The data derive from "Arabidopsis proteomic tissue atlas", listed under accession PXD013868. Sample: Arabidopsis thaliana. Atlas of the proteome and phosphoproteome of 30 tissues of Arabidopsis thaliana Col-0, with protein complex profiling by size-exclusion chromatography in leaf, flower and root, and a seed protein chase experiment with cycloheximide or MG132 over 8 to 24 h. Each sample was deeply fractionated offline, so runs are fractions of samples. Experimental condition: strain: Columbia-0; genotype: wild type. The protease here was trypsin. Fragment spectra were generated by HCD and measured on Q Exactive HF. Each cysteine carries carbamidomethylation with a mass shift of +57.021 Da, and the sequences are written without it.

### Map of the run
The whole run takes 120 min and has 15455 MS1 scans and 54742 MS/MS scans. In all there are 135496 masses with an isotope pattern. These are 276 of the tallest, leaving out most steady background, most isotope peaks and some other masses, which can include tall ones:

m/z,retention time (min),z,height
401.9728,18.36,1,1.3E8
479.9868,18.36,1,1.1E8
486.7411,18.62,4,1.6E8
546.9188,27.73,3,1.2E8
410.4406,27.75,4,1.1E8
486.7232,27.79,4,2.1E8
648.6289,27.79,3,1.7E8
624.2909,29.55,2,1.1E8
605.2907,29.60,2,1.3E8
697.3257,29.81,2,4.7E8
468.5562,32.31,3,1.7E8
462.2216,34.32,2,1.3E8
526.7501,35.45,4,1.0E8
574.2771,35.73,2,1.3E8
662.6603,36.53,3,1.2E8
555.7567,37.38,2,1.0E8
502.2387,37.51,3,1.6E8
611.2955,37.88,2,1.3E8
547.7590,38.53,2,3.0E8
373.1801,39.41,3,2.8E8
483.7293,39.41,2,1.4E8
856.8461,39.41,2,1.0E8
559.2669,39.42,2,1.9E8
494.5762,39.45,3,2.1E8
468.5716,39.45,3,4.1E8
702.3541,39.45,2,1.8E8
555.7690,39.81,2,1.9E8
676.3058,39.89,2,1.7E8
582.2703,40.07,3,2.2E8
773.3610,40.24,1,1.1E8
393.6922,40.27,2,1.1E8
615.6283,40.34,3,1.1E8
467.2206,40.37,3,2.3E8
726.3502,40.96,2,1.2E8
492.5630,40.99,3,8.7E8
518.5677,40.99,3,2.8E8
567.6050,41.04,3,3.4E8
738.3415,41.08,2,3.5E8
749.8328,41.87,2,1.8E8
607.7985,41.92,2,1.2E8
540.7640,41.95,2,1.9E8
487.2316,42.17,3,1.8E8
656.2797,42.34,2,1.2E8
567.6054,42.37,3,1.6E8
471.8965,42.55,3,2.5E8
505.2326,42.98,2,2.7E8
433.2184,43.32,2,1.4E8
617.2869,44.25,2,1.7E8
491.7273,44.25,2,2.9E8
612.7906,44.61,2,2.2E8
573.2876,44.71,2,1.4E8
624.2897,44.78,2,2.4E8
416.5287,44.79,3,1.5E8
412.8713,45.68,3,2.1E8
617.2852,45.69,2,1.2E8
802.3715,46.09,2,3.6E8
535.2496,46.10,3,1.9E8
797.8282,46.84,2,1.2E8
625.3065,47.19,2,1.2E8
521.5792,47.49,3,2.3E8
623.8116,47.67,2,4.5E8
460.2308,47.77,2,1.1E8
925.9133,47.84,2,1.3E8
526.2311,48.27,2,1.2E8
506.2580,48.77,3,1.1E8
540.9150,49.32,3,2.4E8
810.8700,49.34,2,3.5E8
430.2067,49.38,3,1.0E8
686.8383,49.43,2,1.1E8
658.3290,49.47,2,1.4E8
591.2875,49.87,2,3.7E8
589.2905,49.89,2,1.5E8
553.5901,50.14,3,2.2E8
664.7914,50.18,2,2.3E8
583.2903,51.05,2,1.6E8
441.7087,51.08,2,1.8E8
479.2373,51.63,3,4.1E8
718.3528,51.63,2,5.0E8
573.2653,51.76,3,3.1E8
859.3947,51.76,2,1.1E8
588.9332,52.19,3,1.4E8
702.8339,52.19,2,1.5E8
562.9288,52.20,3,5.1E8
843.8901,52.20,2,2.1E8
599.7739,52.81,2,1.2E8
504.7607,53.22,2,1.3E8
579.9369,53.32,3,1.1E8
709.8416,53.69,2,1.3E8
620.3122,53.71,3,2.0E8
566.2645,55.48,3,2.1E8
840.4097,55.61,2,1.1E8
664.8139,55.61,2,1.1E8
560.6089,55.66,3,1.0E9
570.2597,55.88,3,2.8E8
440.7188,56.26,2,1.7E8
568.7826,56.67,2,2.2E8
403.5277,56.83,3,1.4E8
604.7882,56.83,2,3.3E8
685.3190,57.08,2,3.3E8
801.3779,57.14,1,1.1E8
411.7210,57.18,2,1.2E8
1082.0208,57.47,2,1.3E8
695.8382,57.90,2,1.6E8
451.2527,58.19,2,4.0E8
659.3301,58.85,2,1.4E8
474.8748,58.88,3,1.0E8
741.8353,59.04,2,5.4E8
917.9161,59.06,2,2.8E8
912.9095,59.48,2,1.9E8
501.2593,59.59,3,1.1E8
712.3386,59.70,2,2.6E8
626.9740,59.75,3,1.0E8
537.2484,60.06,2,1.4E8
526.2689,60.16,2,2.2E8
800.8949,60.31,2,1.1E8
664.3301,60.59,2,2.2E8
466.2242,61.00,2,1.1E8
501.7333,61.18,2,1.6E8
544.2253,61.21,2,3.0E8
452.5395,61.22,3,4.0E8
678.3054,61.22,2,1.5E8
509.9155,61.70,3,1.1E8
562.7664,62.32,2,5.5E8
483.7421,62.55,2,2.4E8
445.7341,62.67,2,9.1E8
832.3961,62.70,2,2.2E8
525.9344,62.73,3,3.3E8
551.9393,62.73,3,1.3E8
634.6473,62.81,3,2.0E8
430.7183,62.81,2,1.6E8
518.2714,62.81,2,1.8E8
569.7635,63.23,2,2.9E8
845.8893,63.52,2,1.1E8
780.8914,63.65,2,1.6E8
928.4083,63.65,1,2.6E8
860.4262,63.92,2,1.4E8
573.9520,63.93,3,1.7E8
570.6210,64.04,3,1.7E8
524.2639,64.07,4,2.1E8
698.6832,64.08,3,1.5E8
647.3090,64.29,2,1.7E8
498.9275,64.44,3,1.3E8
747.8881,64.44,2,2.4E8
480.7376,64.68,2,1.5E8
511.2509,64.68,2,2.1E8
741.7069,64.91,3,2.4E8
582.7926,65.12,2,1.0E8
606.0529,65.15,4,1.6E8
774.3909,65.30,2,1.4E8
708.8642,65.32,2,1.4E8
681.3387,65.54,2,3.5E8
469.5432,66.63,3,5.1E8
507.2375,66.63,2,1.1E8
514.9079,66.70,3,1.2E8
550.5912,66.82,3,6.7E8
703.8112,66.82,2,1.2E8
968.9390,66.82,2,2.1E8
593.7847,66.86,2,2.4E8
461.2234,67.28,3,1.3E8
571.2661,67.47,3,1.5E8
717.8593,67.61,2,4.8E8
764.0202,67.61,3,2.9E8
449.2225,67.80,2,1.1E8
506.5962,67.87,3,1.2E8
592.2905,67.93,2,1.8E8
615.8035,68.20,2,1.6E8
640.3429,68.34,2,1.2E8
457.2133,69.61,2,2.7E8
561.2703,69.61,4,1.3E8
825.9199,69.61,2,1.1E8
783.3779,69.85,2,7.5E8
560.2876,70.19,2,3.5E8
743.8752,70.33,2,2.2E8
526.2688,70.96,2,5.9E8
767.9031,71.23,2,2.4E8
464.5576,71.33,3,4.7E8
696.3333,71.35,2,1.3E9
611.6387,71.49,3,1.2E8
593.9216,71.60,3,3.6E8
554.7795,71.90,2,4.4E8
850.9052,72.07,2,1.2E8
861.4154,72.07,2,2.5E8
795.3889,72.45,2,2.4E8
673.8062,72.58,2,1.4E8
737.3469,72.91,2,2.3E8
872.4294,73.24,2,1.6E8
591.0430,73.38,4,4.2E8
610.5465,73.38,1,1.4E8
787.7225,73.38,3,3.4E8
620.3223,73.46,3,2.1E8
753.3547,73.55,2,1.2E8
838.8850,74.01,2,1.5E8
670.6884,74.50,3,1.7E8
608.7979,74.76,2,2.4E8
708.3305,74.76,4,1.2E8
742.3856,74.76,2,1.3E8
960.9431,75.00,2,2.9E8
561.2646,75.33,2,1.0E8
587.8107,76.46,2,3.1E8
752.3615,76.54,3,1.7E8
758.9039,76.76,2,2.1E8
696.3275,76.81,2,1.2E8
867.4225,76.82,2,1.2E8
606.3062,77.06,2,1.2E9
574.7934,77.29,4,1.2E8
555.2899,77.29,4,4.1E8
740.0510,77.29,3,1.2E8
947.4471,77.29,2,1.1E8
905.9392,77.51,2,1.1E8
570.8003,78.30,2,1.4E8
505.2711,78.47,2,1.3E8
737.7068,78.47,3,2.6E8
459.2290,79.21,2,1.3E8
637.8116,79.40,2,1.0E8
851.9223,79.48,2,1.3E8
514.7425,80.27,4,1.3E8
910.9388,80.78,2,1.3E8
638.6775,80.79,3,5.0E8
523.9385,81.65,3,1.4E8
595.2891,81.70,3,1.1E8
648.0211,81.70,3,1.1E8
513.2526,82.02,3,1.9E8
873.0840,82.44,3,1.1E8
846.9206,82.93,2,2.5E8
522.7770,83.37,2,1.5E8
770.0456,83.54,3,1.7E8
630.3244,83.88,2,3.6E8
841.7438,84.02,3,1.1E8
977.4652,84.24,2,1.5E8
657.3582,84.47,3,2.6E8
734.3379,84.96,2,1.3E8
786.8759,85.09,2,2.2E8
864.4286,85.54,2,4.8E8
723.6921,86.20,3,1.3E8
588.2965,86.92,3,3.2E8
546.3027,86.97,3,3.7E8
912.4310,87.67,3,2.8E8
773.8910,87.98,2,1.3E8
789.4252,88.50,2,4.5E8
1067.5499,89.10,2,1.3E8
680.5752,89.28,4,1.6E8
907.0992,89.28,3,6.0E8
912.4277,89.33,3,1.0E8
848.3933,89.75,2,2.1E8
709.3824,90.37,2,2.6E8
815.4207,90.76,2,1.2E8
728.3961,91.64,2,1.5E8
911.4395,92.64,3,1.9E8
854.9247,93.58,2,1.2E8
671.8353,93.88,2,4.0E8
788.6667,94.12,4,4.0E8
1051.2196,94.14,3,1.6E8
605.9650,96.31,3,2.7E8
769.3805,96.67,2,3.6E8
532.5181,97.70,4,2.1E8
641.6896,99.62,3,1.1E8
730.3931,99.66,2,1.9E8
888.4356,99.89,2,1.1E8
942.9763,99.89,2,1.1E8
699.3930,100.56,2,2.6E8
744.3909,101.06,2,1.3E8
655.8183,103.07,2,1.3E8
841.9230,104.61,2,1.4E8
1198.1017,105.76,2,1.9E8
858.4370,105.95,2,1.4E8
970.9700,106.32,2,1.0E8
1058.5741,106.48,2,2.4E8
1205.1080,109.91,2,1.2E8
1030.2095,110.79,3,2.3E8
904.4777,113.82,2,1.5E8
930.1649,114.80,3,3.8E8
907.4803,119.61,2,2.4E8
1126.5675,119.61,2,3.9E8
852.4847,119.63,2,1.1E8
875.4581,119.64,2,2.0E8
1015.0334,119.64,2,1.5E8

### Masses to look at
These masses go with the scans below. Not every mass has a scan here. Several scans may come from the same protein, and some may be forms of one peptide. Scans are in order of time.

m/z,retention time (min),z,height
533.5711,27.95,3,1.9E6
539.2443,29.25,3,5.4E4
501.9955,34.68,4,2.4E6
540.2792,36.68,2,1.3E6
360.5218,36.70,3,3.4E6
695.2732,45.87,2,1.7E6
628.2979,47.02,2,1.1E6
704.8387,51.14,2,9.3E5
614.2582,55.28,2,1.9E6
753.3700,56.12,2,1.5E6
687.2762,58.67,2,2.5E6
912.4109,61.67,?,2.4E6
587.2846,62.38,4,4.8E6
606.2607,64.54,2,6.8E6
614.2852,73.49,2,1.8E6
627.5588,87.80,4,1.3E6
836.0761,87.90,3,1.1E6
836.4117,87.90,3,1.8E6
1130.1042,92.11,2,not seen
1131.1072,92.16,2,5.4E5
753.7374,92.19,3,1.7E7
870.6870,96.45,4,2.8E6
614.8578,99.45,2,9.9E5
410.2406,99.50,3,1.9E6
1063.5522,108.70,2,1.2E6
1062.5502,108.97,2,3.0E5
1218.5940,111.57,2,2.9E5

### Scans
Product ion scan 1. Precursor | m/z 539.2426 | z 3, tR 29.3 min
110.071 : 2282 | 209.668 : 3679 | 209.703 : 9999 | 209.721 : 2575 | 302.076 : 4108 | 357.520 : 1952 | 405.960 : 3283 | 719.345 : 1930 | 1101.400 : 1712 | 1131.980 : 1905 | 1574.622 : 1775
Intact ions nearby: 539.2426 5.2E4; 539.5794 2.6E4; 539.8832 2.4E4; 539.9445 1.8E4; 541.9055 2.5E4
Peak annotations: y6 at 719.35
Top candidate: QYFVDEDDTVQEK (60%)

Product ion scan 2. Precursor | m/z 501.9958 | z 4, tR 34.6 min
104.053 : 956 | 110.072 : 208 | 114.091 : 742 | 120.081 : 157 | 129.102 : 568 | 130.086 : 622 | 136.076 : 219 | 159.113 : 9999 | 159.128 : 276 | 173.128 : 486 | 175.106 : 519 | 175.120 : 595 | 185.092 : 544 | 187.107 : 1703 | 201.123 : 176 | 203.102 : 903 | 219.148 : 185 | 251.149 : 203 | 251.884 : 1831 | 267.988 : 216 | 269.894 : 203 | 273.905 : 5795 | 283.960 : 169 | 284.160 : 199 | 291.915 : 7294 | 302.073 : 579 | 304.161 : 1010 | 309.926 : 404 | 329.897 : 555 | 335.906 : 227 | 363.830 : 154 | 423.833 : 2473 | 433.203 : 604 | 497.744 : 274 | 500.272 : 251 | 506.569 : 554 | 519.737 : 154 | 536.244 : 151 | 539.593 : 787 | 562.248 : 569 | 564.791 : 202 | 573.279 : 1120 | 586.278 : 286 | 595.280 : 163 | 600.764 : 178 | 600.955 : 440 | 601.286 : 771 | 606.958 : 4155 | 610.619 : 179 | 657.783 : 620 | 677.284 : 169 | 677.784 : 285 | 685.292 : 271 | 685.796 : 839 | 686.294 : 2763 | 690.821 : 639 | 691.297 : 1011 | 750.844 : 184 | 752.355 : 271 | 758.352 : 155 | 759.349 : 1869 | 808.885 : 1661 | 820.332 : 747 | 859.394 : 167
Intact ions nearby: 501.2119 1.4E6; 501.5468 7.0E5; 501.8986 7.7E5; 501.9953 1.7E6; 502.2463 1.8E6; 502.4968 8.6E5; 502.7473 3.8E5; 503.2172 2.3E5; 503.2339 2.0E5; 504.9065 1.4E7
Peak annotations: y1 +R at 175.12 | y2 +E at 304.16 | y3 +E at 433.20 | y4 +E at 562.25 | y5 +E at 691.30 | y6 +E at 820.33 | y10²⁺ at 690.82 | y11²⁺ +H at 759.35 | y11³⁺ at 506.57 | y12²⁺ +V at 808.89 | y12³⁺ at 539.59 | y13³⁺ +T at 573.28 | y14³⁺ +T at 606.96 | b2 +SV at 187.11 | y11-NH3²⁺ at 750.84 | a2 at 159.11 | p-NH3⁴⁺ at 497.74 | internal VT-CO at 173.13 | internal TT-CO at 175.11 | internal TT-H2O at 185.09 | internal VT at 201.12 | internal TT at 203.10 | imm(H) at 110.07 | imm(F) at 120.08
Top candidate: SVTTVHRFEKEEEEER (99%)

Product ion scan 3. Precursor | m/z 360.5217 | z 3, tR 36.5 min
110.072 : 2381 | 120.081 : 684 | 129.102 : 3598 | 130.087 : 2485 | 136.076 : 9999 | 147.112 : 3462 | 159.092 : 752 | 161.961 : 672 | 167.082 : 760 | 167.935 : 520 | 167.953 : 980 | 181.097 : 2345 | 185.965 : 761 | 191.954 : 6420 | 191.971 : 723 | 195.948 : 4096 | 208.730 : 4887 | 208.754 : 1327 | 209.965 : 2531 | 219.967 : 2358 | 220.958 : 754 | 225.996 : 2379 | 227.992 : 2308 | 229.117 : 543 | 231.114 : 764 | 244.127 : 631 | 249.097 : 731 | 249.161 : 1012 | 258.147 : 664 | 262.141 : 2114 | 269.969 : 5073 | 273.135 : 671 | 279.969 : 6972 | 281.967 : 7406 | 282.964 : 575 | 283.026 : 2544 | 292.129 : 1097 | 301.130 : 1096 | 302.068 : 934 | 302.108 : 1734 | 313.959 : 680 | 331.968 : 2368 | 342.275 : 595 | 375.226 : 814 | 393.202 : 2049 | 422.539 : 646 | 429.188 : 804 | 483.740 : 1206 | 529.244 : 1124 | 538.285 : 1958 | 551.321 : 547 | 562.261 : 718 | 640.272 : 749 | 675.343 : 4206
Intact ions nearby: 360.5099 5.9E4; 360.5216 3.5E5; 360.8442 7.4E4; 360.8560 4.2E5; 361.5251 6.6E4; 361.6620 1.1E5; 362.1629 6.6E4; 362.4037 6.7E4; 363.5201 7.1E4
Peak annotations: y1 +K at 147.11 | y2 +D at 262.14 | y3 +L at 375.23 | y4 +Y at 538.29 | y5 +H at 675.34 | y7²⁺ +YQ at 483.74 | y1-H2O at 129.10 | y1-NH3 at 130.09 | y2-H2O at 244.13 | y6-H2O²⁺ at 393.20 | a2 at 249.16 | internal YQH at 429.19 | internal HYLD at 529.24 | imm(H) at 110.07 | imm(Y) at 136.08
Top candidate: IYQHYLDK (99%)

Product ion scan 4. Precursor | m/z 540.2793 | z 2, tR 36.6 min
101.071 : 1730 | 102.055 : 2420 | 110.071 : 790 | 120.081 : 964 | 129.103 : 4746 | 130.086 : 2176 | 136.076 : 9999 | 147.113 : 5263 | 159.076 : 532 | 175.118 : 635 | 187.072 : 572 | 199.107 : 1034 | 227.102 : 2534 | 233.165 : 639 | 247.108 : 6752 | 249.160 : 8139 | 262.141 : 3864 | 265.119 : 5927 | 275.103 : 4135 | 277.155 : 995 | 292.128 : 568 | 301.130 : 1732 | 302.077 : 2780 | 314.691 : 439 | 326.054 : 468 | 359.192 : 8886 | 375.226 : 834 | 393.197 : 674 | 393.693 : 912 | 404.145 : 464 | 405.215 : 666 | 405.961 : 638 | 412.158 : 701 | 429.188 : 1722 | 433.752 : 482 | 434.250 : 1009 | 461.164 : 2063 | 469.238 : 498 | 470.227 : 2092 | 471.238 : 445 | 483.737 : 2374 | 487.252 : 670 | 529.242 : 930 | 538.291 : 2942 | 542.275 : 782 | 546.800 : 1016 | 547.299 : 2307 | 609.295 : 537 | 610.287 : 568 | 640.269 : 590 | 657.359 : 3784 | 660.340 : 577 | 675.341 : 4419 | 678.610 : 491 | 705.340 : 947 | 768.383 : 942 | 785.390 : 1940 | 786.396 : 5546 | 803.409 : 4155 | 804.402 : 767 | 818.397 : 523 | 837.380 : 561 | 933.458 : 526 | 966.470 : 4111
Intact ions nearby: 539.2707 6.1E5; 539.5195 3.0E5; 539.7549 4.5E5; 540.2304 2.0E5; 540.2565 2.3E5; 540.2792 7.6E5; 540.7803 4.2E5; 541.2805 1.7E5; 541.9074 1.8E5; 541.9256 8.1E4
Same neutral mass as scan 3, at another charge and at about the same time. The peaks in common include scan 3's y1, y2, y3, y4, y5 and y7²⁺.
Peak annotations: y1 +K at 147.11 | y2 +D at 262.14 | y3 +L at 375.23 | y4 +Y at 538.29 | y5 +H at 675.34 | y6 +Q at 803.41 | y7 +Y at 966.47 | y7²⁺ at 483.74 | b2 +IY at 277.16 | b3 +Q at 405.22 | b4 +H at 542.28 | b5 +Y at 705.34 | b7 +LD at 933.46 | y1-H2O at 129.10 | y1-NH3 at 130.09 | y6-H2O at 785.39 | y6-H2O²⁺ at 393.20 | y6-NH3²⁺ at 393.69 | a2 at 249.16 | internal YQ at 292.13 | internal HY at 301.13 | internal YQH at 429.19 | internal HYLD at 529.24 | imm(Q) at 101.07 | imm(H) at 110.07 | imm(Y) at 136.08
Top candidate: IYQHYLDK (99%)

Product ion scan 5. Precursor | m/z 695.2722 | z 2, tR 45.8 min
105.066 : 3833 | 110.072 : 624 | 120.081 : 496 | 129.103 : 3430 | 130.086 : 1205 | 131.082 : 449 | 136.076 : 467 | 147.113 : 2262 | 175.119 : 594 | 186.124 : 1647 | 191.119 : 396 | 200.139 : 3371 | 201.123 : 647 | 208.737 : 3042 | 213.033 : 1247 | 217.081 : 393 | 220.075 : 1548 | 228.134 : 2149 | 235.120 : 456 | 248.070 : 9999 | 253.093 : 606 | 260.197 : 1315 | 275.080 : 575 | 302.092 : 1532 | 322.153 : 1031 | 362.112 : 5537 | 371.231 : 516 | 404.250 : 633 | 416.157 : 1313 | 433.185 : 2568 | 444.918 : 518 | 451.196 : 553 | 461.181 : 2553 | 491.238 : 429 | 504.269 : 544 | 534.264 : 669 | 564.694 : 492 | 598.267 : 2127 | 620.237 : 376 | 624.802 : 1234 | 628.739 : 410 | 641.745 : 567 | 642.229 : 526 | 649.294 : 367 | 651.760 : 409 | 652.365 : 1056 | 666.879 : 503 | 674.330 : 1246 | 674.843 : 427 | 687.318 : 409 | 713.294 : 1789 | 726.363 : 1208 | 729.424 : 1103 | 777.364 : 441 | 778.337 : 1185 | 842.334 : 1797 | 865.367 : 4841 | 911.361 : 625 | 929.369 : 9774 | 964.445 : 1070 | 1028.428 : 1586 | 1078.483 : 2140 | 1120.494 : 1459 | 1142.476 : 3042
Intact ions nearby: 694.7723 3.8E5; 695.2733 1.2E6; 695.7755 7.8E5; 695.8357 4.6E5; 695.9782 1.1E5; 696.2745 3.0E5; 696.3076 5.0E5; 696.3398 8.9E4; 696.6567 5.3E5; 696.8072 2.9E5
Peak annotations: y1 +R at 175.12 | y2 +M[Oxidation] at 322.15 | y3 +E at 451.20 | y4 +F at 598.27 | y5 +D at 713.29 | y6 +E at 842.33 | y7 +S at 929.37 | y8 +V at 1028.43 | y9 +N at 1142.48 | y10²⁺ +C at 651.76 | b2 +SC at 248.07 | b3 +N at 362.11 | b4 +V at 461.18 | y3-H2O at 433.19 | y4-CH4SO at 534.26 | y5-CH4SO at 649.29 | y6-CH4SO at 778.34 | y7-CH4SO at 865.37 | y7-H2O at 911.36 | y9-CH4SO at 1078.48 | a2 at 220.08 | internal SE at 217.08 | internal CN at 275.08 | imm(F) at 120.08
Top candidate: SCNVSEDFEM[Oxidation]R (99%)

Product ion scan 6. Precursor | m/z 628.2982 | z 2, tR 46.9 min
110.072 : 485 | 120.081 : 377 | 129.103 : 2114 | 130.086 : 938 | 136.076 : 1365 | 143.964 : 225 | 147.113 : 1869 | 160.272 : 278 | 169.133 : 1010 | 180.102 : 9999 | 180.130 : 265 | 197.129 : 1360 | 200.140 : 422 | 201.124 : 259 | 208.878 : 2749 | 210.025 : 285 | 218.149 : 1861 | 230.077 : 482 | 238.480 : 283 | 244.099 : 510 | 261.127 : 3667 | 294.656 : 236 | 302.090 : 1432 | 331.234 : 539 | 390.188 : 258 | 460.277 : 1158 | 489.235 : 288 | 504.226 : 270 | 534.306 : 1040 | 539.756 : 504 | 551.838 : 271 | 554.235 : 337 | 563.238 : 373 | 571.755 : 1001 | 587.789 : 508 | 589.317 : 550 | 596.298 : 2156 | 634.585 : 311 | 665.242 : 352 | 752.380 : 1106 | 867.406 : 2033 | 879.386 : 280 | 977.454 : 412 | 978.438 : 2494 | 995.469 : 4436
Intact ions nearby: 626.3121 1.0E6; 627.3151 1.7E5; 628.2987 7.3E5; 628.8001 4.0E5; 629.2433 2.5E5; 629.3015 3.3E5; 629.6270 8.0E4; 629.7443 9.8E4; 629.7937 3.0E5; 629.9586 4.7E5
Peak annotations: y1 +K at 147.11 | y2 +A at 218.15 | y3 +I at 331.23 | y4 +E at 460.28 | y5 +E at 589.32 | y6 +Y at 752.38 | y7 +D at 867.41 | y8 +Q at 995.47 | y9²⁺ +M[Oxidation] at 571.76 | b2 +LM[Oxidation] at 261.13 | y1-H2O at 129.10 | y1-NH3 at 130.09 | y2-H2O at 200.14 | y2-NH3 at 201.12 | y8-H2O at 977.45 | y8-NH3 at 978.44 | y8-H2O²⁺ at 489.24 | y9-CH4SO²⁺ at 539.76 | y9-NH3²⁺ at 563.24 | b2-CH4SO at 197.13 | p-CH4SO²⁺ at 596.30 | imm(Y) at 136.08
Top candidate: LM[Oxidation]QDYEEIAK (99%)

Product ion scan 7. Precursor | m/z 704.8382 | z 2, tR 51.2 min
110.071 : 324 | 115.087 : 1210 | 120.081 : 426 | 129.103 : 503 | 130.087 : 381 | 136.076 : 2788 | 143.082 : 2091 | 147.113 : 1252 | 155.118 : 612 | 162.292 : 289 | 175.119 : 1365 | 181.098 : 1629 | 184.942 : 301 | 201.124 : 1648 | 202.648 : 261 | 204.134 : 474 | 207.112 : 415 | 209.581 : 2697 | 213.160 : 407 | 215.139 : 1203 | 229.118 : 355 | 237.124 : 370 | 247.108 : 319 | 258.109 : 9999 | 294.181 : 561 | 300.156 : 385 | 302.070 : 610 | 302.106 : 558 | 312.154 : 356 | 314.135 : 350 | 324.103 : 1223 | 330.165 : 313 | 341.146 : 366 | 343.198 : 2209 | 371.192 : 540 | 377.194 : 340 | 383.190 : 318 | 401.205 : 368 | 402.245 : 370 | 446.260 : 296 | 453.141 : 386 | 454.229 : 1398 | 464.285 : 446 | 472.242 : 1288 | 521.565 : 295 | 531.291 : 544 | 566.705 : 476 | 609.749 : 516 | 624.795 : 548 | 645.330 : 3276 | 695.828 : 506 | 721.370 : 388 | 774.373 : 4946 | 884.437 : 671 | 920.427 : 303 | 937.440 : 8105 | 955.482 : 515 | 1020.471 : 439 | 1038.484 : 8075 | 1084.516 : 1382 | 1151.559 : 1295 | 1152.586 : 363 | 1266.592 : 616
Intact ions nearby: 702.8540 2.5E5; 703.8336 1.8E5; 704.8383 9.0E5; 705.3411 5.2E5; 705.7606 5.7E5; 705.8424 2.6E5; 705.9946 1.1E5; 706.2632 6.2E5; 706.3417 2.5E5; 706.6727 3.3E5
Peak annotations: y1 +R at 175.12 | y3 +NL at 402.25 | y4 +E at 531.29 | y5 +N at 645.33 | y6 +E at 774.37 | y7 +Y at 937.44 | y8 +T at 1038.48 | y9 +L at 1151.56 | y10 +D at 1266.59 | b2 +AA at 143.08 | b3 +D at 258.11 | b4 +L at 371.19 | b5 +T at 472.24 | y8-H2O at 1020.47 | y10-H2O²⁺ at 624.80 | b5-H2O at 454.23 | a2 at 115.09 | a4 at 343.20 | p-H2O²⁺ at 695.83 | internal DL-CO at 201.12 | internal LT at 215.14 | internal DL at 229.12 | internal ADL at 300.16 | internal DLT-H2O at 312.15 | internal DLT at 330.17 | internal ADLT at 401.21 | imm(Y) at 136.08
Top candidate: AADLTYENENLR (99%)

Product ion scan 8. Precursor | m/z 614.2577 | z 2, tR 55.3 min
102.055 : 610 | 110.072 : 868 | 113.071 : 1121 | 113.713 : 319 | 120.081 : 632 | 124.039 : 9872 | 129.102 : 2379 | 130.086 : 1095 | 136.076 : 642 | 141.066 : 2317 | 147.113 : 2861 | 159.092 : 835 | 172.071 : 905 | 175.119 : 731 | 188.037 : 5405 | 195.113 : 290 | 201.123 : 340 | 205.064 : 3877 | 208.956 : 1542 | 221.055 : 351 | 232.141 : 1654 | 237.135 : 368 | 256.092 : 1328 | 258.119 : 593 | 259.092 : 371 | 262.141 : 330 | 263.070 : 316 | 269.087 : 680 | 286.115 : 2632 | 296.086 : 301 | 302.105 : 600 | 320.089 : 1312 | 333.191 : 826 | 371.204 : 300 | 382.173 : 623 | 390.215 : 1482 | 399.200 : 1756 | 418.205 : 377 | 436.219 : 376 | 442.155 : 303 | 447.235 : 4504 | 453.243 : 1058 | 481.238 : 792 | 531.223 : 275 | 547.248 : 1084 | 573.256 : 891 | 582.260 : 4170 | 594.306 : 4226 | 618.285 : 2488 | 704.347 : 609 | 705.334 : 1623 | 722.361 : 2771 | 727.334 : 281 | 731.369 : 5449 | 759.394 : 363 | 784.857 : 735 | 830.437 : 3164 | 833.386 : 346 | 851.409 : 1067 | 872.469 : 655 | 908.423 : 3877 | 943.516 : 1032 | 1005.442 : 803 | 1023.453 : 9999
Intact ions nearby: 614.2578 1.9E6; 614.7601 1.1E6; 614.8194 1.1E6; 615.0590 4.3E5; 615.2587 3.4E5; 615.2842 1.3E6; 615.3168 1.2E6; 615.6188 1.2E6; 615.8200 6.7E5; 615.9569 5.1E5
Peak annotations: y1 +K at 147.11 | y2 +W at 333.19 | y3 +G at 390.22 | y4 +G at 447.24 | y5 +F at 594.31 | y6 +Q at 722.36 | y7 +E at 851.41 | y8 +G at 908.42 | y9 +D at 1023.45 | b2 +GM[Oxidation] at 205.06 | b3 +D at 320.09 | y1-H2O at 129.10 | y1-NH3 at 130.09 | y6-NH3 at 705.33 | y7-H2O at 833.39 | y9-H2O at 1005.44 | b2-CH4SO at 141.07 | b3-CH4SO at 256.09 | b5-CH4SO at 442.16 | p-CH4SO²⁺ at 582.26 | imm(E) at 102.06 | imm(F) at 120.08 | imm(W) at 159.09
Top candidate: GM[Oxidation]DGEQFGGWK (99%)

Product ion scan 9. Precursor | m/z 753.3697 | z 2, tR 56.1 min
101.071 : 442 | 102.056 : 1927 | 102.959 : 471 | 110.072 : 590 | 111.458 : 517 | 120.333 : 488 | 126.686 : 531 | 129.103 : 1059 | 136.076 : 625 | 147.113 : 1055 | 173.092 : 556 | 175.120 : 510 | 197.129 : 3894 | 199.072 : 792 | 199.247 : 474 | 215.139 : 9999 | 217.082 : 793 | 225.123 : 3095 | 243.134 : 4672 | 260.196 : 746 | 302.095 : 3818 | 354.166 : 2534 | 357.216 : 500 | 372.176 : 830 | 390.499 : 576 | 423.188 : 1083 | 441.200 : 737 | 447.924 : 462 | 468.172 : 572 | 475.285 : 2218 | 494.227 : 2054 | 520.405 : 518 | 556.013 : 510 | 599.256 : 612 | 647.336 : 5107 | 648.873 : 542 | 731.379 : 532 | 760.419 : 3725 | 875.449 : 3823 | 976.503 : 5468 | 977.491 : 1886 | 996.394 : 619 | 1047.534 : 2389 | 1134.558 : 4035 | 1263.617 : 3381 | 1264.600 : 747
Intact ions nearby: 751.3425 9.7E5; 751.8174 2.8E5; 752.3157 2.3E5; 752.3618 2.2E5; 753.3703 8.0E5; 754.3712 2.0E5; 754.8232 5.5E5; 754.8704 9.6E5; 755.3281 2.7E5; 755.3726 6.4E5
Peak annotations: y1 +K at 147.11 | y2 +I at 260.20 | y4 +TN at 475.29 | y6 +GD at 647.34 | y7 +L at 760.42 | y8 +D at 875.45 | y9 +T at 976.50 | y10 +A at 1047.53 | y11 +S at 1134.56 | y12 +E at 1263.62 | b2 +EI at 243.13 | b3 +E at 372.18 | y1-H2O at 129.10 | y3-NH3 at 357.22 | b2-H2O at 225.12 | b3-H2O at 354.17 | b4-H2O at 441.20 | a1 at 102.06 | a2 at 215.14 | internal AT at 173.09 | internal ES-H2O at 199.07 | internal ES at 217.08
Top candidate: EIESATDLGDTNIK (99%)

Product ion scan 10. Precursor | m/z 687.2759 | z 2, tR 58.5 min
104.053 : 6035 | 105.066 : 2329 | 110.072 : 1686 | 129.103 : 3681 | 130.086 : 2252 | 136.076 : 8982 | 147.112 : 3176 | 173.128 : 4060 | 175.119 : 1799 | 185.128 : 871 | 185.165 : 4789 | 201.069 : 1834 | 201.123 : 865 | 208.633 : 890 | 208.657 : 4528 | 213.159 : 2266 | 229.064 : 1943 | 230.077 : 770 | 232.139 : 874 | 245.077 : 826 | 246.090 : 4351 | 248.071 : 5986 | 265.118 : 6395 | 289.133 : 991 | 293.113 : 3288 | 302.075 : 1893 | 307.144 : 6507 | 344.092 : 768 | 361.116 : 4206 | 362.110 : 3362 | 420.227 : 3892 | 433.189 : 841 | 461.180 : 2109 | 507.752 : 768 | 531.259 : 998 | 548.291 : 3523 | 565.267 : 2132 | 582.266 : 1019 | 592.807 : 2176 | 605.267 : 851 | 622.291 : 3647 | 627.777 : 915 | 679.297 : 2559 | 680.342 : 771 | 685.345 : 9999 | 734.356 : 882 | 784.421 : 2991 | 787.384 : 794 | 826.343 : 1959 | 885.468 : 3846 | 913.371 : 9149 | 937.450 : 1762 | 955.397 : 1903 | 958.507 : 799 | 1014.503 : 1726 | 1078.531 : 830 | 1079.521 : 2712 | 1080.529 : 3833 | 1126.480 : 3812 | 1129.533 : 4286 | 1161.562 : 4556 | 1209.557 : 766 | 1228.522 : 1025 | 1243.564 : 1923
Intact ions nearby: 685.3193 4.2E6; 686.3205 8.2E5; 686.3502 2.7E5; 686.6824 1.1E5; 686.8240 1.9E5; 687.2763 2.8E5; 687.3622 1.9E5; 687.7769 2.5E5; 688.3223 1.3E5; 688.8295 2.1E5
Compared with scan 5, the neutral mass is about 15.99 Da lighter. The peaks in common include that scan's b2, b3, b4 and y1. Shifted by that mass: scan 5's y4 to 582.27, y6 to 826.34, y7 to 913.37, y9 to 1126.48.
Peak annotations: y1 +R at 175.12 | y4 +FEM at 582.27 | y6 +ED at 826.34 | y7 +S at 913.37 | y9 +NV at 1126.48 | b2 +SC at 248.07 | b3 +N at 362.11 | b4 +V at 461.18 | y2-NH3 at 289.13 | y5-H2O at 679.30 | a4 at 433.19 | imm(M) at 104.05
Top candidate: SCNVSEDFEMR (99%)

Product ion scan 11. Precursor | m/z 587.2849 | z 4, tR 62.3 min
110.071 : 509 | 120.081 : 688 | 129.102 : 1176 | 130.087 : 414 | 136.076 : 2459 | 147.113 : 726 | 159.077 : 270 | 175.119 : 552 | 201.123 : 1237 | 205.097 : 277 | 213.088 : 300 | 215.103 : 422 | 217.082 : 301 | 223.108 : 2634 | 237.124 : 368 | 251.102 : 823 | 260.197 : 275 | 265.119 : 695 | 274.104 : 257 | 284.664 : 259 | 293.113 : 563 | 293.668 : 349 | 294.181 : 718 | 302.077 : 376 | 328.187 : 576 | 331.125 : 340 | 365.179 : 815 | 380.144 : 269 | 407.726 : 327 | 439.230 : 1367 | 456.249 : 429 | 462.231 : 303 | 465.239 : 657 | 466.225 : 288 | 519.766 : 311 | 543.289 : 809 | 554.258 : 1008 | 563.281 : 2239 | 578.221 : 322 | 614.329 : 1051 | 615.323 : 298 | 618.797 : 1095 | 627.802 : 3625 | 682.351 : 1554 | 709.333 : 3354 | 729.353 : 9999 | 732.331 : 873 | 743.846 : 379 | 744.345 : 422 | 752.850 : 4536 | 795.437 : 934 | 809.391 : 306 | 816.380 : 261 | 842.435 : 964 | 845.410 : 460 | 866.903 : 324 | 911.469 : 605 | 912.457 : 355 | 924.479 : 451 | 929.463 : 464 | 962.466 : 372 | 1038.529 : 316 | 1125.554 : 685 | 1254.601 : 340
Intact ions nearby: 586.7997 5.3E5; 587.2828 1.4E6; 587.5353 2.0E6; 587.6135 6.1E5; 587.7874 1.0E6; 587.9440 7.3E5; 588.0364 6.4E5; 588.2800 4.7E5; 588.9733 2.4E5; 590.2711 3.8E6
Peak annotations: y1 +R at 175.12 | y3 +YT at 439.23 | y4 +D at 554.26 | y5 +K at 682.35 | y6 +I at 795.44 | y7 +E at 924.48 | y8 +N at 1038.53 | y8²⁺ at 519.77 | y9 +S at 1125.55 | y9²⁺ at 563.28 | y10 +E at 1254.60 | y10²⁺ at 627.80 | y11²⁺ +Y at 709.33 | y12²⁺ +S at 752.85 | y13²⁺ +I at 809.39 | y14²⁺ +D at 866.90 | b5 at 543.29 | b6 +A at 614.33 | b7 +D at 729.35 | b7²⁺ at 365.18 | b8 +I at 842.44 | b9 +S at 929.46 | b9²⁺ at 465.24 | y10-H2O²⁺ at 618.80 | y12-H2O²⁺ at 743.85 | internal SA at 159.08 | internal IS at 201.12 | internal ES at 217.08 | internal SY-CO at 223.11 | internal YT-CO at 237.12 | internal SY at 251.10 | internal YT at 265.12 | internal GES at 274.10 | internal YE at 293.11 | internal ESN at 331.13 | internal SYE at 380.14 | imm(Y) at 136.08 | y12-H2O²⁺ iso1 at 744.35
Top candidate: LRGESADISYESNEIKDYTR (99%)

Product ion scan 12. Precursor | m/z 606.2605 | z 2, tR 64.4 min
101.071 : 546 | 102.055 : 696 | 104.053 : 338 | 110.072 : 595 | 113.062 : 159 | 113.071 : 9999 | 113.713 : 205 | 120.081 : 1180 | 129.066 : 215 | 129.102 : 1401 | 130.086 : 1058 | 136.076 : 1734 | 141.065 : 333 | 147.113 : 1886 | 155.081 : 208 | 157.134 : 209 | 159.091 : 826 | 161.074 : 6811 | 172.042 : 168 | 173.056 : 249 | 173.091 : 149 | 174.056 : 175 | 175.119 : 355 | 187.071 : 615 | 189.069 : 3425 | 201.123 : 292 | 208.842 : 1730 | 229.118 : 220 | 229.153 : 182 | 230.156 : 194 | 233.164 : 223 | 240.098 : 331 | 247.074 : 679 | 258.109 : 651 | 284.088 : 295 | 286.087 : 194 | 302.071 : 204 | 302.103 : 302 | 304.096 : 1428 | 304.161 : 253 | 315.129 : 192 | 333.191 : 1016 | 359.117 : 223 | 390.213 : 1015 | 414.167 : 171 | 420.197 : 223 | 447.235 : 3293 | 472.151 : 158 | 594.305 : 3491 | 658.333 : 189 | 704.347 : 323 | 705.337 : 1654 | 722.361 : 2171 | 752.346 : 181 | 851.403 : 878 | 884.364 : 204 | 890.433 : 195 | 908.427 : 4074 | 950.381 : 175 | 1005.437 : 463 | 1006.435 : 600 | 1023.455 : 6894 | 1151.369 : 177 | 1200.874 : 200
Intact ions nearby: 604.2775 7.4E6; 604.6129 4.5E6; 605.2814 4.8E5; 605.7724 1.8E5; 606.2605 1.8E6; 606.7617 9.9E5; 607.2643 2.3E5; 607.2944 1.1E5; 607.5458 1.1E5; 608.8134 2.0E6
Against scan 8, the neutral mass is about 15.99 Da lighter. Recurring here: scan 8's y2, y3, y4, y5, y6, y7, y8 and y9. Shifted by that mass: that scan's b2 to 189.07, b3 to 304.10.
Peak annotations: y1 +K at 147.11 | y2 +W at 333.19 | y3 +G at 390.21 | y4 +G at 447.24 | y5 +F at 594.31 | y6 +Q at 722.36 | y7 +E at 851.40 | y8 +G at 908.43 | y9 +D at 1023.46 | b2 +GM at 189.07 | b3 +D at 304.10 | y1-H2O at 129.10 | y1-NH3 at 130.09 | y6-NH3 at 705.34 | y9-H2O at 1005.44 | y9-NH3 at 1006.44 | b3-H2O at 286.09 | b5-H2O at 472.15 | a2 at 161.07 | internal DG at 173.06 | internal GE at 187.07 | internal EQ-H2O at 240.10 | internal MD at 247.07 | internal EQ at 258.11 | internal GEQ at 315.13 | imm(Q) at 101.07 | imm(E) at 102.06 | imm(M) at 104.05 | imm(F) at 120.08 | imm(W) at 159.09
Top candidate: GMDGEQFGGWK (99%)

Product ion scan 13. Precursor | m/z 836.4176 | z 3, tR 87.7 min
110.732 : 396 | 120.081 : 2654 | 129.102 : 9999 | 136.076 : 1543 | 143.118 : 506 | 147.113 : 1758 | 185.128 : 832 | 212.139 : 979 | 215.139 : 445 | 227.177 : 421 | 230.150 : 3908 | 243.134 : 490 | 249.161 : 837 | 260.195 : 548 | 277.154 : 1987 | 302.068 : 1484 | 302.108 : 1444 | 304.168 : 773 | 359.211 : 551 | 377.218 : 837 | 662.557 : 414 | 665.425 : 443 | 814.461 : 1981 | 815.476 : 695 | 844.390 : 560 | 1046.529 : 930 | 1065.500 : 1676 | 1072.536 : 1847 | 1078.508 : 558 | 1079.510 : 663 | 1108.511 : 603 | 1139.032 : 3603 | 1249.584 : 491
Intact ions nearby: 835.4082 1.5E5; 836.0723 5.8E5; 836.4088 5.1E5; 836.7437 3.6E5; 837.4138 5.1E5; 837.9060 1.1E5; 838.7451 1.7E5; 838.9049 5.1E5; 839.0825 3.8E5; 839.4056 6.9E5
Peak annotations: y1 +K at 147.11 | y2 +L at 260.20 | y7²⁺ at 359.21 | y8 +P at 814.46 | y10 +EE at 1072.54 | y19²⁺ at 1065.50 | y20²⁺ +F at 1139.03 | b2 +TK at 230.15 | b3 +F at 377.22 | y1-H2O at 129.10 | b2-H2O at 212.14 | b19-H2O²⁺ at 1079.51 | internal AL at 185.13 | imm(F) at 120.08 | imm(Y) at 136.08
Top candidate: TKFGFDDAFNYKEEPDLSAALK with an M+1 precursor (90%)

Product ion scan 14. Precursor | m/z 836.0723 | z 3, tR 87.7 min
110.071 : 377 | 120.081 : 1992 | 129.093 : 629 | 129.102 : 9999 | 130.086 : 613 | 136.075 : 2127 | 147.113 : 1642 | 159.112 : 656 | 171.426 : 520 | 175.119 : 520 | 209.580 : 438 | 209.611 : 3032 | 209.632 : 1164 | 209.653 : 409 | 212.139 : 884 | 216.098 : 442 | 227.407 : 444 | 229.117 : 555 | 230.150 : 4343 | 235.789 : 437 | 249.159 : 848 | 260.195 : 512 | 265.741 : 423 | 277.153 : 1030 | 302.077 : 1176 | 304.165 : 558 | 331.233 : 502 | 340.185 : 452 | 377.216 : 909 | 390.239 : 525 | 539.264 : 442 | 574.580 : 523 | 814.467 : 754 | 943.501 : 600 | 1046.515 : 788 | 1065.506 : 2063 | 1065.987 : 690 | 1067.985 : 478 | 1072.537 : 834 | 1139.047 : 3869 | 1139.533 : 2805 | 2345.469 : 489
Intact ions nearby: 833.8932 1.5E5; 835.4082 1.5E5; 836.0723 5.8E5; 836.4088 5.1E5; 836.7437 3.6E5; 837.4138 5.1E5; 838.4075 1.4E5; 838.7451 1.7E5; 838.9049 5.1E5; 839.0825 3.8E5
Peak annotations: y1 +K at 147.11 | y2 +L at 260.20 | y3 +A at 331.23 | y8 at 814.47 | y9 +E at 943.50 | y10 +E at 1072.54 | y19²⁺ at 1065.51 | y20²⁺ +F at 1139.05 | b2 +TK at 230.15 | b3 +F at 377.22 | y1-H2O at 129.10 | y1-NH3 at 130.09 | b2-H2O at 212.14 | internal DL at 229.12 | imm(F) at 120.08 | imm(Y) at 136.08
Top candidate: TKFGFDDAFNYKEEPDLSAALK (90%)

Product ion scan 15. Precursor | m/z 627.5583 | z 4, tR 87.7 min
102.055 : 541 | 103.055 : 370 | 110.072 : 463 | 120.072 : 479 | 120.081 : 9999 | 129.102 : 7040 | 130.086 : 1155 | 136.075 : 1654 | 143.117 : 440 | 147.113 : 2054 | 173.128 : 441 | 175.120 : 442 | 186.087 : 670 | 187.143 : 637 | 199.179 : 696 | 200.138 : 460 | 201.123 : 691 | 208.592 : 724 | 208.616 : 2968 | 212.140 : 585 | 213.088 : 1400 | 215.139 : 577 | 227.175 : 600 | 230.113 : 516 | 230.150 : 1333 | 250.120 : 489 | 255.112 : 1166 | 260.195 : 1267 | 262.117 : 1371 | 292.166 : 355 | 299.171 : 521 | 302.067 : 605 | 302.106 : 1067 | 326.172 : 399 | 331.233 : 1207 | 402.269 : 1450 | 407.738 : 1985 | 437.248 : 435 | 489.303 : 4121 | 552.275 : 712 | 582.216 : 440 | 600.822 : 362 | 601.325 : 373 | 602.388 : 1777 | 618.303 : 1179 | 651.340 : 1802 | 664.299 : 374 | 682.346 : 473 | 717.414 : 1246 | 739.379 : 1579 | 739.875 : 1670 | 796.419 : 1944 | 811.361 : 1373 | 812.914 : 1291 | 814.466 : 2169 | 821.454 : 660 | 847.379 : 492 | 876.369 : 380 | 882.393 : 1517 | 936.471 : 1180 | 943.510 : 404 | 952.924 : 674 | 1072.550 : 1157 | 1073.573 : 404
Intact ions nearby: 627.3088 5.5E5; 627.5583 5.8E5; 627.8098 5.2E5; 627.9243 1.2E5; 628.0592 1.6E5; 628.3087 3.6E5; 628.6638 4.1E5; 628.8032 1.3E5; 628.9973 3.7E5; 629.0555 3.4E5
Peak annotations: y1 +K at 147.11 | y2 +L at 260.20 | y3 +A at 331.23 | y4 +A at 402.27 | y5 +S at 489.30 | y6 +L at 602.39 | y7 +D at 717.41 | y8 +P at 814.47 | y8²⁺ at 407.74 | y9 +E at 943.51 | y10 +E at 1072.55 | y11²⁺ +K at 600.82 | y13²⁺ +NY at 739.38 | y14²⁺ +F at 812.91 | b2 +TK at 230.15 | b7 at 811.36 | b8 +A at 882.39 | b16²⁺ at 952.92 | y1-H2O at 129.10 | y1-NH3 at 130.09 | b2-H2O at 212.14 | b4-H2O²⁺ at 208.62 | internal LS-CO at 173.13 | internal LS at 201.12 | internal PD at 213.09 | internal SAA at 230.11 | internal FN at 262.12 | internal YK at 292.17 | internal PDL at 326.17 | imm(E) at 102.06 | imm(F) at 120.08 | imm(Y) at 136.08 | y11²⁺ iso1 at 601.33 | y13²⁺ iso1 at 739.88
Top candidate: TKFGFDDAFNYKEEPDLSAALK with an M+1 precursor (99%)

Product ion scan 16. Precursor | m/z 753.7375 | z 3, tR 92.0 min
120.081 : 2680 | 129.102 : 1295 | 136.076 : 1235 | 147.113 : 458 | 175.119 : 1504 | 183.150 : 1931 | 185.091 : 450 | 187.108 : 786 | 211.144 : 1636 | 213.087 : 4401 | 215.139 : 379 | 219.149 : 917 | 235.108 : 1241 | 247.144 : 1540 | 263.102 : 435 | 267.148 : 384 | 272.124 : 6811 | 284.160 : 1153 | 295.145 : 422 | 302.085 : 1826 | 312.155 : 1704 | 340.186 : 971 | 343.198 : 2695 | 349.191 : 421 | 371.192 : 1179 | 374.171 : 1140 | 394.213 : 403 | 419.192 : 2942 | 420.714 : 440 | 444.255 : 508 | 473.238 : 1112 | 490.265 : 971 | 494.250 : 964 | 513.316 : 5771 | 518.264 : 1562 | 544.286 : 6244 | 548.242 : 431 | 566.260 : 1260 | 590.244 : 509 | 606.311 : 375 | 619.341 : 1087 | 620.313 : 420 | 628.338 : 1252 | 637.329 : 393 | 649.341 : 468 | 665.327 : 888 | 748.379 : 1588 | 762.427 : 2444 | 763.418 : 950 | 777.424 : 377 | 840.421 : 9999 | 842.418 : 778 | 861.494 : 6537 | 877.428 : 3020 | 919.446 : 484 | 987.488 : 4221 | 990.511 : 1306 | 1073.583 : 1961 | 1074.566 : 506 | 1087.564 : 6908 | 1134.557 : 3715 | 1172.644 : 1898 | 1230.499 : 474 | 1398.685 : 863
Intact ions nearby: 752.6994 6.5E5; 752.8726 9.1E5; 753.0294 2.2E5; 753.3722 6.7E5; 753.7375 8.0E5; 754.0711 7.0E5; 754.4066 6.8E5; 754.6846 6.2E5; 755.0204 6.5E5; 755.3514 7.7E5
Peak annotations: y1 +R at 175.12 | y5 at 619.34 | y6 +E at 748.38 | y7 +E at 877.43 | y8 +L at 990.51 | y9 +P at 1087.56 | y9²⁺ at 544.29 | b7 at 649.34 | b8 +L at 762.43 | b9 +V at 861.49 | b11 +PD at 1073.58 | b12 +V at 1172.64 | internal VPD at 312.16 | internal PLE at 340.19
Top candidate: NAGVHGLLVPDVPLEETETLR (99%)

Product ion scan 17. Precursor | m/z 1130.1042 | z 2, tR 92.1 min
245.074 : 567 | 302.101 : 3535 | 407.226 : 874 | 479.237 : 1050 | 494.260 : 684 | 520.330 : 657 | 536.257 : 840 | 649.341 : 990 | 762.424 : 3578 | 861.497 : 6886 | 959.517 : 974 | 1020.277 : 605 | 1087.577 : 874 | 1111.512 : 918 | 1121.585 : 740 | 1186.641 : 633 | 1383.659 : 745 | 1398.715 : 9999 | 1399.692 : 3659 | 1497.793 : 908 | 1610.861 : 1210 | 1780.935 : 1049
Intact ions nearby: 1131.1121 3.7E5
Same neutral mass as scan 16, in a different charge state and at about the same time. Shared peaks include scan 16's b7, b8, b9 and y9.
Peak annotations: y9 at 1087.58 | y10 +V at 1186.64 | y12 +PD at 1398.72 | y13 +V at 1497.79 | y14 +L at 1610.86 | y17²⁺ +HGL at 959.52 | b5 at 479.24 | b6 +G at 536.26 | b7 +L at 649.34 | b8 +L at 762.42 | b9 +V at 861.50 | p-NH3²⁺ at 1121.59
Top candidate: NAGVHGLLVPDVPLEETETLR (90%)

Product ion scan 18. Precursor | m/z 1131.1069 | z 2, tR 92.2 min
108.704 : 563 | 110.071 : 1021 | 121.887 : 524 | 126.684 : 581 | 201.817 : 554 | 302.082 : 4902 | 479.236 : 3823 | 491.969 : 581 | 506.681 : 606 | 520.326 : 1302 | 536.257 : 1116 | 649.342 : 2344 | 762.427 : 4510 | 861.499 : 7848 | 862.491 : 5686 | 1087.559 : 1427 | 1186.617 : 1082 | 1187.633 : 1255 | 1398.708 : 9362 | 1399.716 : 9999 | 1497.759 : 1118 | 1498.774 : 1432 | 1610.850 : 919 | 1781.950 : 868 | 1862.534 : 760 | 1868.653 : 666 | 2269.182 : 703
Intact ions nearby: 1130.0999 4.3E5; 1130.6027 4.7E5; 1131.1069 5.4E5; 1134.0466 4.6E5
Peak annotations: y9 at 1087.56 | y10 +V at 1186.62 | y12 +PD at 1398.71 | y13 +V at 1497.76 | y14 +L at 1610.85 | y15²⁺ +L at 862.49 | b5 at 479.24 | b6 +G at 536.26 | b7 +L at 649.34 | b8 +L at 762.43 | b9 +V at 861.50 | imm(H) at 110.07 | y12 iso1 at 1399.72 | y13 iso1 at 1498.77
Top candidate: NAGVHGLLVPDVPLEETETLR with an M+2 precursor (90%)

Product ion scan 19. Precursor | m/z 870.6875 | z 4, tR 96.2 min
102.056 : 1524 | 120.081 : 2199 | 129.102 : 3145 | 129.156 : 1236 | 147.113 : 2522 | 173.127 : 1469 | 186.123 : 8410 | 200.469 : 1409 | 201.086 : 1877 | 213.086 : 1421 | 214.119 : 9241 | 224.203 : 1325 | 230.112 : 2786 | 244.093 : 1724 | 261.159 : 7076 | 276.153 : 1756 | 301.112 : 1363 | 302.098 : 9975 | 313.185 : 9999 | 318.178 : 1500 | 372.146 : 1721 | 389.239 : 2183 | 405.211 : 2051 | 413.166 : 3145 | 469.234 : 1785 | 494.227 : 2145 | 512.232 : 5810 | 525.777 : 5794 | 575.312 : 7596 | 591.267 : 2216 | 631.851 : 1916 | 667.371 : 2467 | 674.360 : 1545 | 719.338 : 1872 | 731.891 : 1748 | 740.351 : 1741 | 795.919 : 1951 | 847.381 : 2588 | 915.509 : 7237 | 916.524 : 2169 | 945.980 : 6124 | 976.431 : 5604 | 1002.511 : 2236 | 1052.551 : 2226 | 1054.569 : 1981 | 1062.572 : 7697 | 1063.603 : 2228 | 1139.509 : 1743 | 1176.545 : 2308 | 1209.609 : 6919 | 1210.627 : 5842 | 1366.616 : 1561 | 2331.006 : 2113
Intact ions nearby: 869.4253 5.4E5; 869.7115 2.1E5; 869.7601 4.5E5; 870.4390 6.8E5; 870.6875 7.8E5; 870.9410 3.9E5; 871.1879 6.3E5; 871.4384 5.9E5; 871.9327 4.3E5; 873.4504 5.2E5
Peak annotations: y1 +K at 147.11 | y2 +N at 261.16 | y3 +G at 318.18 | y4 +S at 405.21 | y6 +DA at 591.27 | y7 +Q at 719.34 | y8 +Q at 847.38 | y9 +E at 976.43 | y11 +SI at 1176.55 | b8²⁺ at 469.23 | b9²⁺ +I at 525.78 | b10²⁺ +V at 575.31 | b11²⁺ +I at 631.85 | b12²⁺ +A at 667.37 | b13²⁺ +E at 731.89 | b15²⁺ +GA at 795.92 | b18²⁺ +GQD at 945.98 | b19²⁺ +L at 1002.51 | y1-H2O at 129.10 | y5-NH3²⁺ at 230.11 | internal ENG at 301.11 | imm(E) at 102.06
Top candidate: LRENGHMVIVIAEGAGQDLVAESIEQQDASGNK with an M+1 precursor (99%)

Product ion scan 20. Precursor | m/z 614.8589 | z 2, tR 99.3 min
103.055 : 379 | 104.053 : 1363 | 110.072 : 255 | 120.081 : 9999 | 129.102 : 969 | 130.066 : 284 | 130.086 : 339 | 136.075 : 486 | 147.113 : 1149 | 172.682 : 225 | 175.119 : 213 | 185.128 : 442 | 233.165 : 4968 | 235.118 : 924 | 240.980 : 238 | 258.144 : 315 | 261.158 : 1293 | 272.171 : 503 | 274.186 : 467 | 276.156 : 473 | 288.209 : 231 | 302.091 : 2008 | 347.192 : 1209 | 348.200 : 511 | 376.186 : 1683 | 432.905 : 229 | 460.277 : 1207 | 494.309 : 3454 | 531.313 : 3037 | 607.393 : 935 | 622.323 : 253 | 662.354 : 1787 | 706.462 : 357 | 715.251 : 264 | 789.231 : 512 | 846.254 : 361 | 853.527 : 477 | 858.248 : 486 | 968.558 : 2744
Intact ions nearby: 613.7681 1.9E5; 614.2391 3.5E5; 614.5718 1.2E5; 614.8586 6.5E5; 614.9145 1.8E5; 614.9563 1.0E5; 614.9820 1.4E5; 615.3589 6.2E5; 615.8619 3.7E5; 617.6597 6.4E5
Peak annotations: y1 +K at 147.11 | y4 +PHI at 494.31 | y5 +L at 607.39 | y6 +V at 706.46 | y7 +F at 853.53 | y8 +D at 968.56 | b2 +FL at 261.16 | b3 +D at 376.19 | b5 +FV at 622.32 | y1-H2O at 129.10 | y1-NH3 at 130.09 | a2 at 233.17 | internal PH at 235.12 | internal LPH at 348.20 | imm(H) at 110.07 | imm(F) at 120.08
Top candidate: FLDFVLPHIK (99%)

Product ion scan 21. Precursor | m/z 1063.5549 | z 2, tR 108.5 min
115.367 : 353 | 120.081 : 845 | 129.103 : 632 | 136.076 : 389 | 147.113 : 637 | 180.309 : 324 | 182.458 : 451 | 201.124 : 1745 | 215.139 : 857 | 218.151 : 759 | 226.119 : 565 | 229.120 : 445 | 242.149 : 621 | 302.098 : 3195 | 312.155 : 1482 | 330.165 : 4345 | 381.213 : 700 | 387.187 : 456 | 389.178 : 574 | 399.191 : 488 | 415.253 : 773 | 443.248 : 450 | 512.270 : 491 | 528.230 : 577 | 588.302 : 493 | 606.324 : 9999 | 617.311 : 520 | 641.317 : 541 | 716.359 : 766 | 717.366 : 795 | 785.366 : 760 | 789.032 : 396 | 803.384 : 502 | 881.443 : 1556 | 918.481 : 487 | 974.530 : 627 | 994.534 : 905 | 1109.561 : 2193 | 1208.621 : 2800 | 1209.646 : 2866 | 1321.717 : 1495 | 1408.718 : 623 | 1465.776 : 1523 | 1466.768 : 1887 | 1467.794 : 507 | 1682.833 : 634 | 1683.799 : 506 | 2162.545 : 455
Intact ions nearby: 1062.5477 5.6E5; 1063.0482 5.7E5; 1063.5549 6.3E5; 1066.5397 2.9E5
Peak annotations: y1 +K at 147.11 | y2 +A at 218.15 | y3 +Y at 381.21 | y5 +PQ at 606.32 | y7 +FQ at 881.44 | y8 +L at 994.53 | y9 +D at 1109.56 | y10 +V at 1208.62 | y11 +I at 1321.72 | y13 +GS at 1465.78 | b2 +LT at 215.14 | b3 +D at 330.17 | b4 +L at 443.25 | b8 at 803.38 | y1-H2O at 129.10 | y2-NH3 at 201.12 | y6-NH3 at 717.37 | b3-H2O at 312.16 | b5-H2O at 512.27 | b6-H2O at 641.32 | b8-H2O at 785.37 | a4 at 415.25 | internal QP at 226.12 | internal DL at 229.12 | internal LSEG at 387.19 | imm(F) at 120.08 | imm(Y) at 136.08 | y13 iso1 at 1466.77
Top candidate: LTDLSEGSIVDLFQPQYAK with an M+2 precursor (99%)

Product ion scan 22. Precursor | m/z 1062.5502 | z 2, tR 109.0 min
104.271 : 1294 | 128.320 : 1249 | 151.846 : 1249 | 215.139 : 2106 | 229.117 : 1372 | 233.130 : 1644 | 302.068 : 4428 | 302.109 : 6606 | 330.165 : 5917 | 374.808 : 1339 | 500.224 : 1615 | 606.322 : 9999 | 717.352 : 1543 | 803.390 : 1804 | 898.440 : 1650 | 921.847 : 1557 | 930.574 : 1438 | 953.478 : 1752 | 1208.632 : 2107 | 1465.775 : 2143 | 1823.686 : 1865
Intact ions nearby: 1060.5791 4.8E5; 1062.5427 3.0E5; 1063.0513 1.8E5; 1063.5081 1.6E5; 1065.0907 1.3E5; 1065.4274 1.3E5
Peak annotations: y5 at 606.32 | y10 at 1208.63 | y13 +GSI at 1465.78 | b2 +LT at 215.14 | b3 +D at 330.17 | b8 at 803.39 | y6-NH3 at 717.35 | b9-H2O at 898.44 | internal DL at 229.12
Top candidate: LTDLSEGSIVDLFQPQYAK (90%)

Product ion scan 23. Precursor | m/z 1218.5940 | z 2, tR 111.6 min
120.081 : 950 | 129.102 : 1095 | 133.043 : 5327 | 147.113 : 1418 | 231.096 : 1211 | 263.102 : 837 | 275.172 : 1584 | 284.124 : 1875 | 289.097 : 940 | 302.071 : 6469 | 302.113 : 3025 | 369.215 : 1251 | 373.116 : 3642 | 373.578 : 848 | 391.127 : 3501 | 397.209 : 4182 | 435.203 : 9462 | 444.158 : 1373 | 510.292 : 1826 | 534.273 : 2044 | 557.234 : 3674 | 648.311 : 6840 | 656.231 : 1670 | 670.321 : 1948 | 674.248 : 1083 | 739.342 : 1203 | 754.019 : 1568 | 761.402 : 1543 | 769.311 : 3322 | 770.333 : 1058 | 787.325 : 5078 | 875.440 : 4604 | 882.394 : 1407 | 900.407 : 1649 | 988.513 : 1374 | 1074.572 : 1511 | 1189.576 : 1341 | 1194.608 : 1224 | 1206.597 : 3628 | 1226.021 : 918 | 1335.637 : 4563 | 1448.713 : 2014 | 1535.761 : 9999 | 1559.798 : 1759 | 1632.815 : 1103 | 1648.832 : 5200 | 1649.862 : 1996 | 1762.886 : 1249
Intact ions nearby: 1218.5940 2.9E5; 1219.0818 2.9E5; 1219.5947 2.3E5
Peak annotations: no ion series assigned
Top candidate: not identified

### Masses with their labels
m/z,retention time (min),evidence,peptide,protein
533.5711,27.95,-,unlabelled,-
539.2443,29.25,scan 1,QYFVDEDDTVQEK (uncertain),"PFK6, if the peptide is right"
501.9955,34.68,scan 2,SVTTVHRFEKEEEEER,PYL1
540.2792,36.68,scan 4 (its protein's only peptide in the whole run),IYQHYLDK,RER1A (rests on one peptide)
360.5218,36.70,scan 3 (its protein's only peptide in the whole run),IYQHYLDK,RER1A (rests on one peptide)
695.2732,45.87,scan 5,SCNVSEDFEM[Oxidation]R,PYL1
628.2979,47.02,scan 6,LM[Oxidation]QDYEEIAK,ubiquitinyl hydrolase 1 (A0A7G2DRW9)
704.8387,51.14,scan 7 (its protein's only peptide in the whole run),AADLTYENENLR,hypothetical protein (A0A7G2DXF1) (rests on one peptide)
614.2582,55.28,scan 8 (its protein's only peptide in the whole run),GM[Oxidation]DGEQFGGWK,PP16-1 (rests on one peptide)
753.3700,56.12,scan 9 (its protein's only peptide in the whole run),EIESATDLGDTNIK,MPK5 (rests on one peptide)
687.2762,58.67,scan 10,SCNVSEDFEMR,PYL1
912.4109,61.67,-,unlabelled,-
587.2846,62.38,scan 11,LRGESADISYESNEIKDYTR,At1g54730
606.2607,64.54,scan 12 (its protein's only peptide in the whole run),GMDGEQFGGWK,PP16-1 (rests on one peptide)
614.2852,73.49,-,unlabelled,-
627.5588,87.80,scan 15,TKFGFDDAFNYKEEPDLSAALK with an M+1 precursor,2-alkenal reductase [NAD(P)(+)] (Q9LFK2)
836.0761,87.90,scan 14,TKFGFDDAFNYKEEPDLSAALK,2-alkenal reductase [NAD(P)(+)] (Q9LFK2)
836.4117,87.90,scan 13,TKFGFDDAFNYKEEPDLSAALK with an M+1 precursor,2-alkenal reductase [NAD(P)(+)] (Q9LFK2)
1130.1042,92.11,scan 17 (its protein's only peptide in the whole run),NAGVHGLLVPDVPLEETETLR,TRPA1 (rests on one peptide)
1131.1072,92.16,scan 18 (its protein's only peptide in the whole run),NAGVHGLLVPDVPLEETETLR with an M+2 precursor,TRPA1 (rests on one peptide)
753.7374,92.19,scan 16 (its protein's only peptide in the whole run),NAGVHGLLVPDVPLEETETLR,TRPA1 (rests on one peptide)
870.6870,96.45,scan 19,LRENGHMVIVIAEGAGQDLVAESIEQQDASGNK with an M+1 precursor,PFK6
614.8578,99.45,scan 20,FLDFVLPHIK,2-alkenal reductase [NAD(P)(+)] (Q9LFK2)
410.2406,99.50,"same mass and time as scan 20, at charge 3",FLDFVLPHIK,2-alkenal reductase [NAD(P)(+)] (Q9LFK2)
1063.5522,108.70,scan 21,LTDLSEGSIVDLFQPQYAK with an M+2 precursor,At1g54730
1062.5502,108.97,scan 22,LTDLSEGSIVDLFQPQYAK,At1g54730
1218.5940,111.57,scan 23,unlabelled,-

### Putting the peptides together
- Scans 2, 5 and 10: 2 peptides of Abscisic acid receptor PYL1 (PYL1, Q8VZS8). These scans cover residues 91-101 and 149-164 of its 221 residues.
- Scans 11, 21 and 22: 2 peptides of Sugar transporter ERD6-like 5 (At1g54730, Q3ECP7). These scans cover residues 227-246 and 248-266 of its 470 residues.
- Scans 13, 14, 15 and 20: 2 peptides of 2-alkenal reductase [NAD(P)(+)] (F2K13_150, Q9LFK2). These scans cover residues 198-219 and 309-318 of its 358 residues.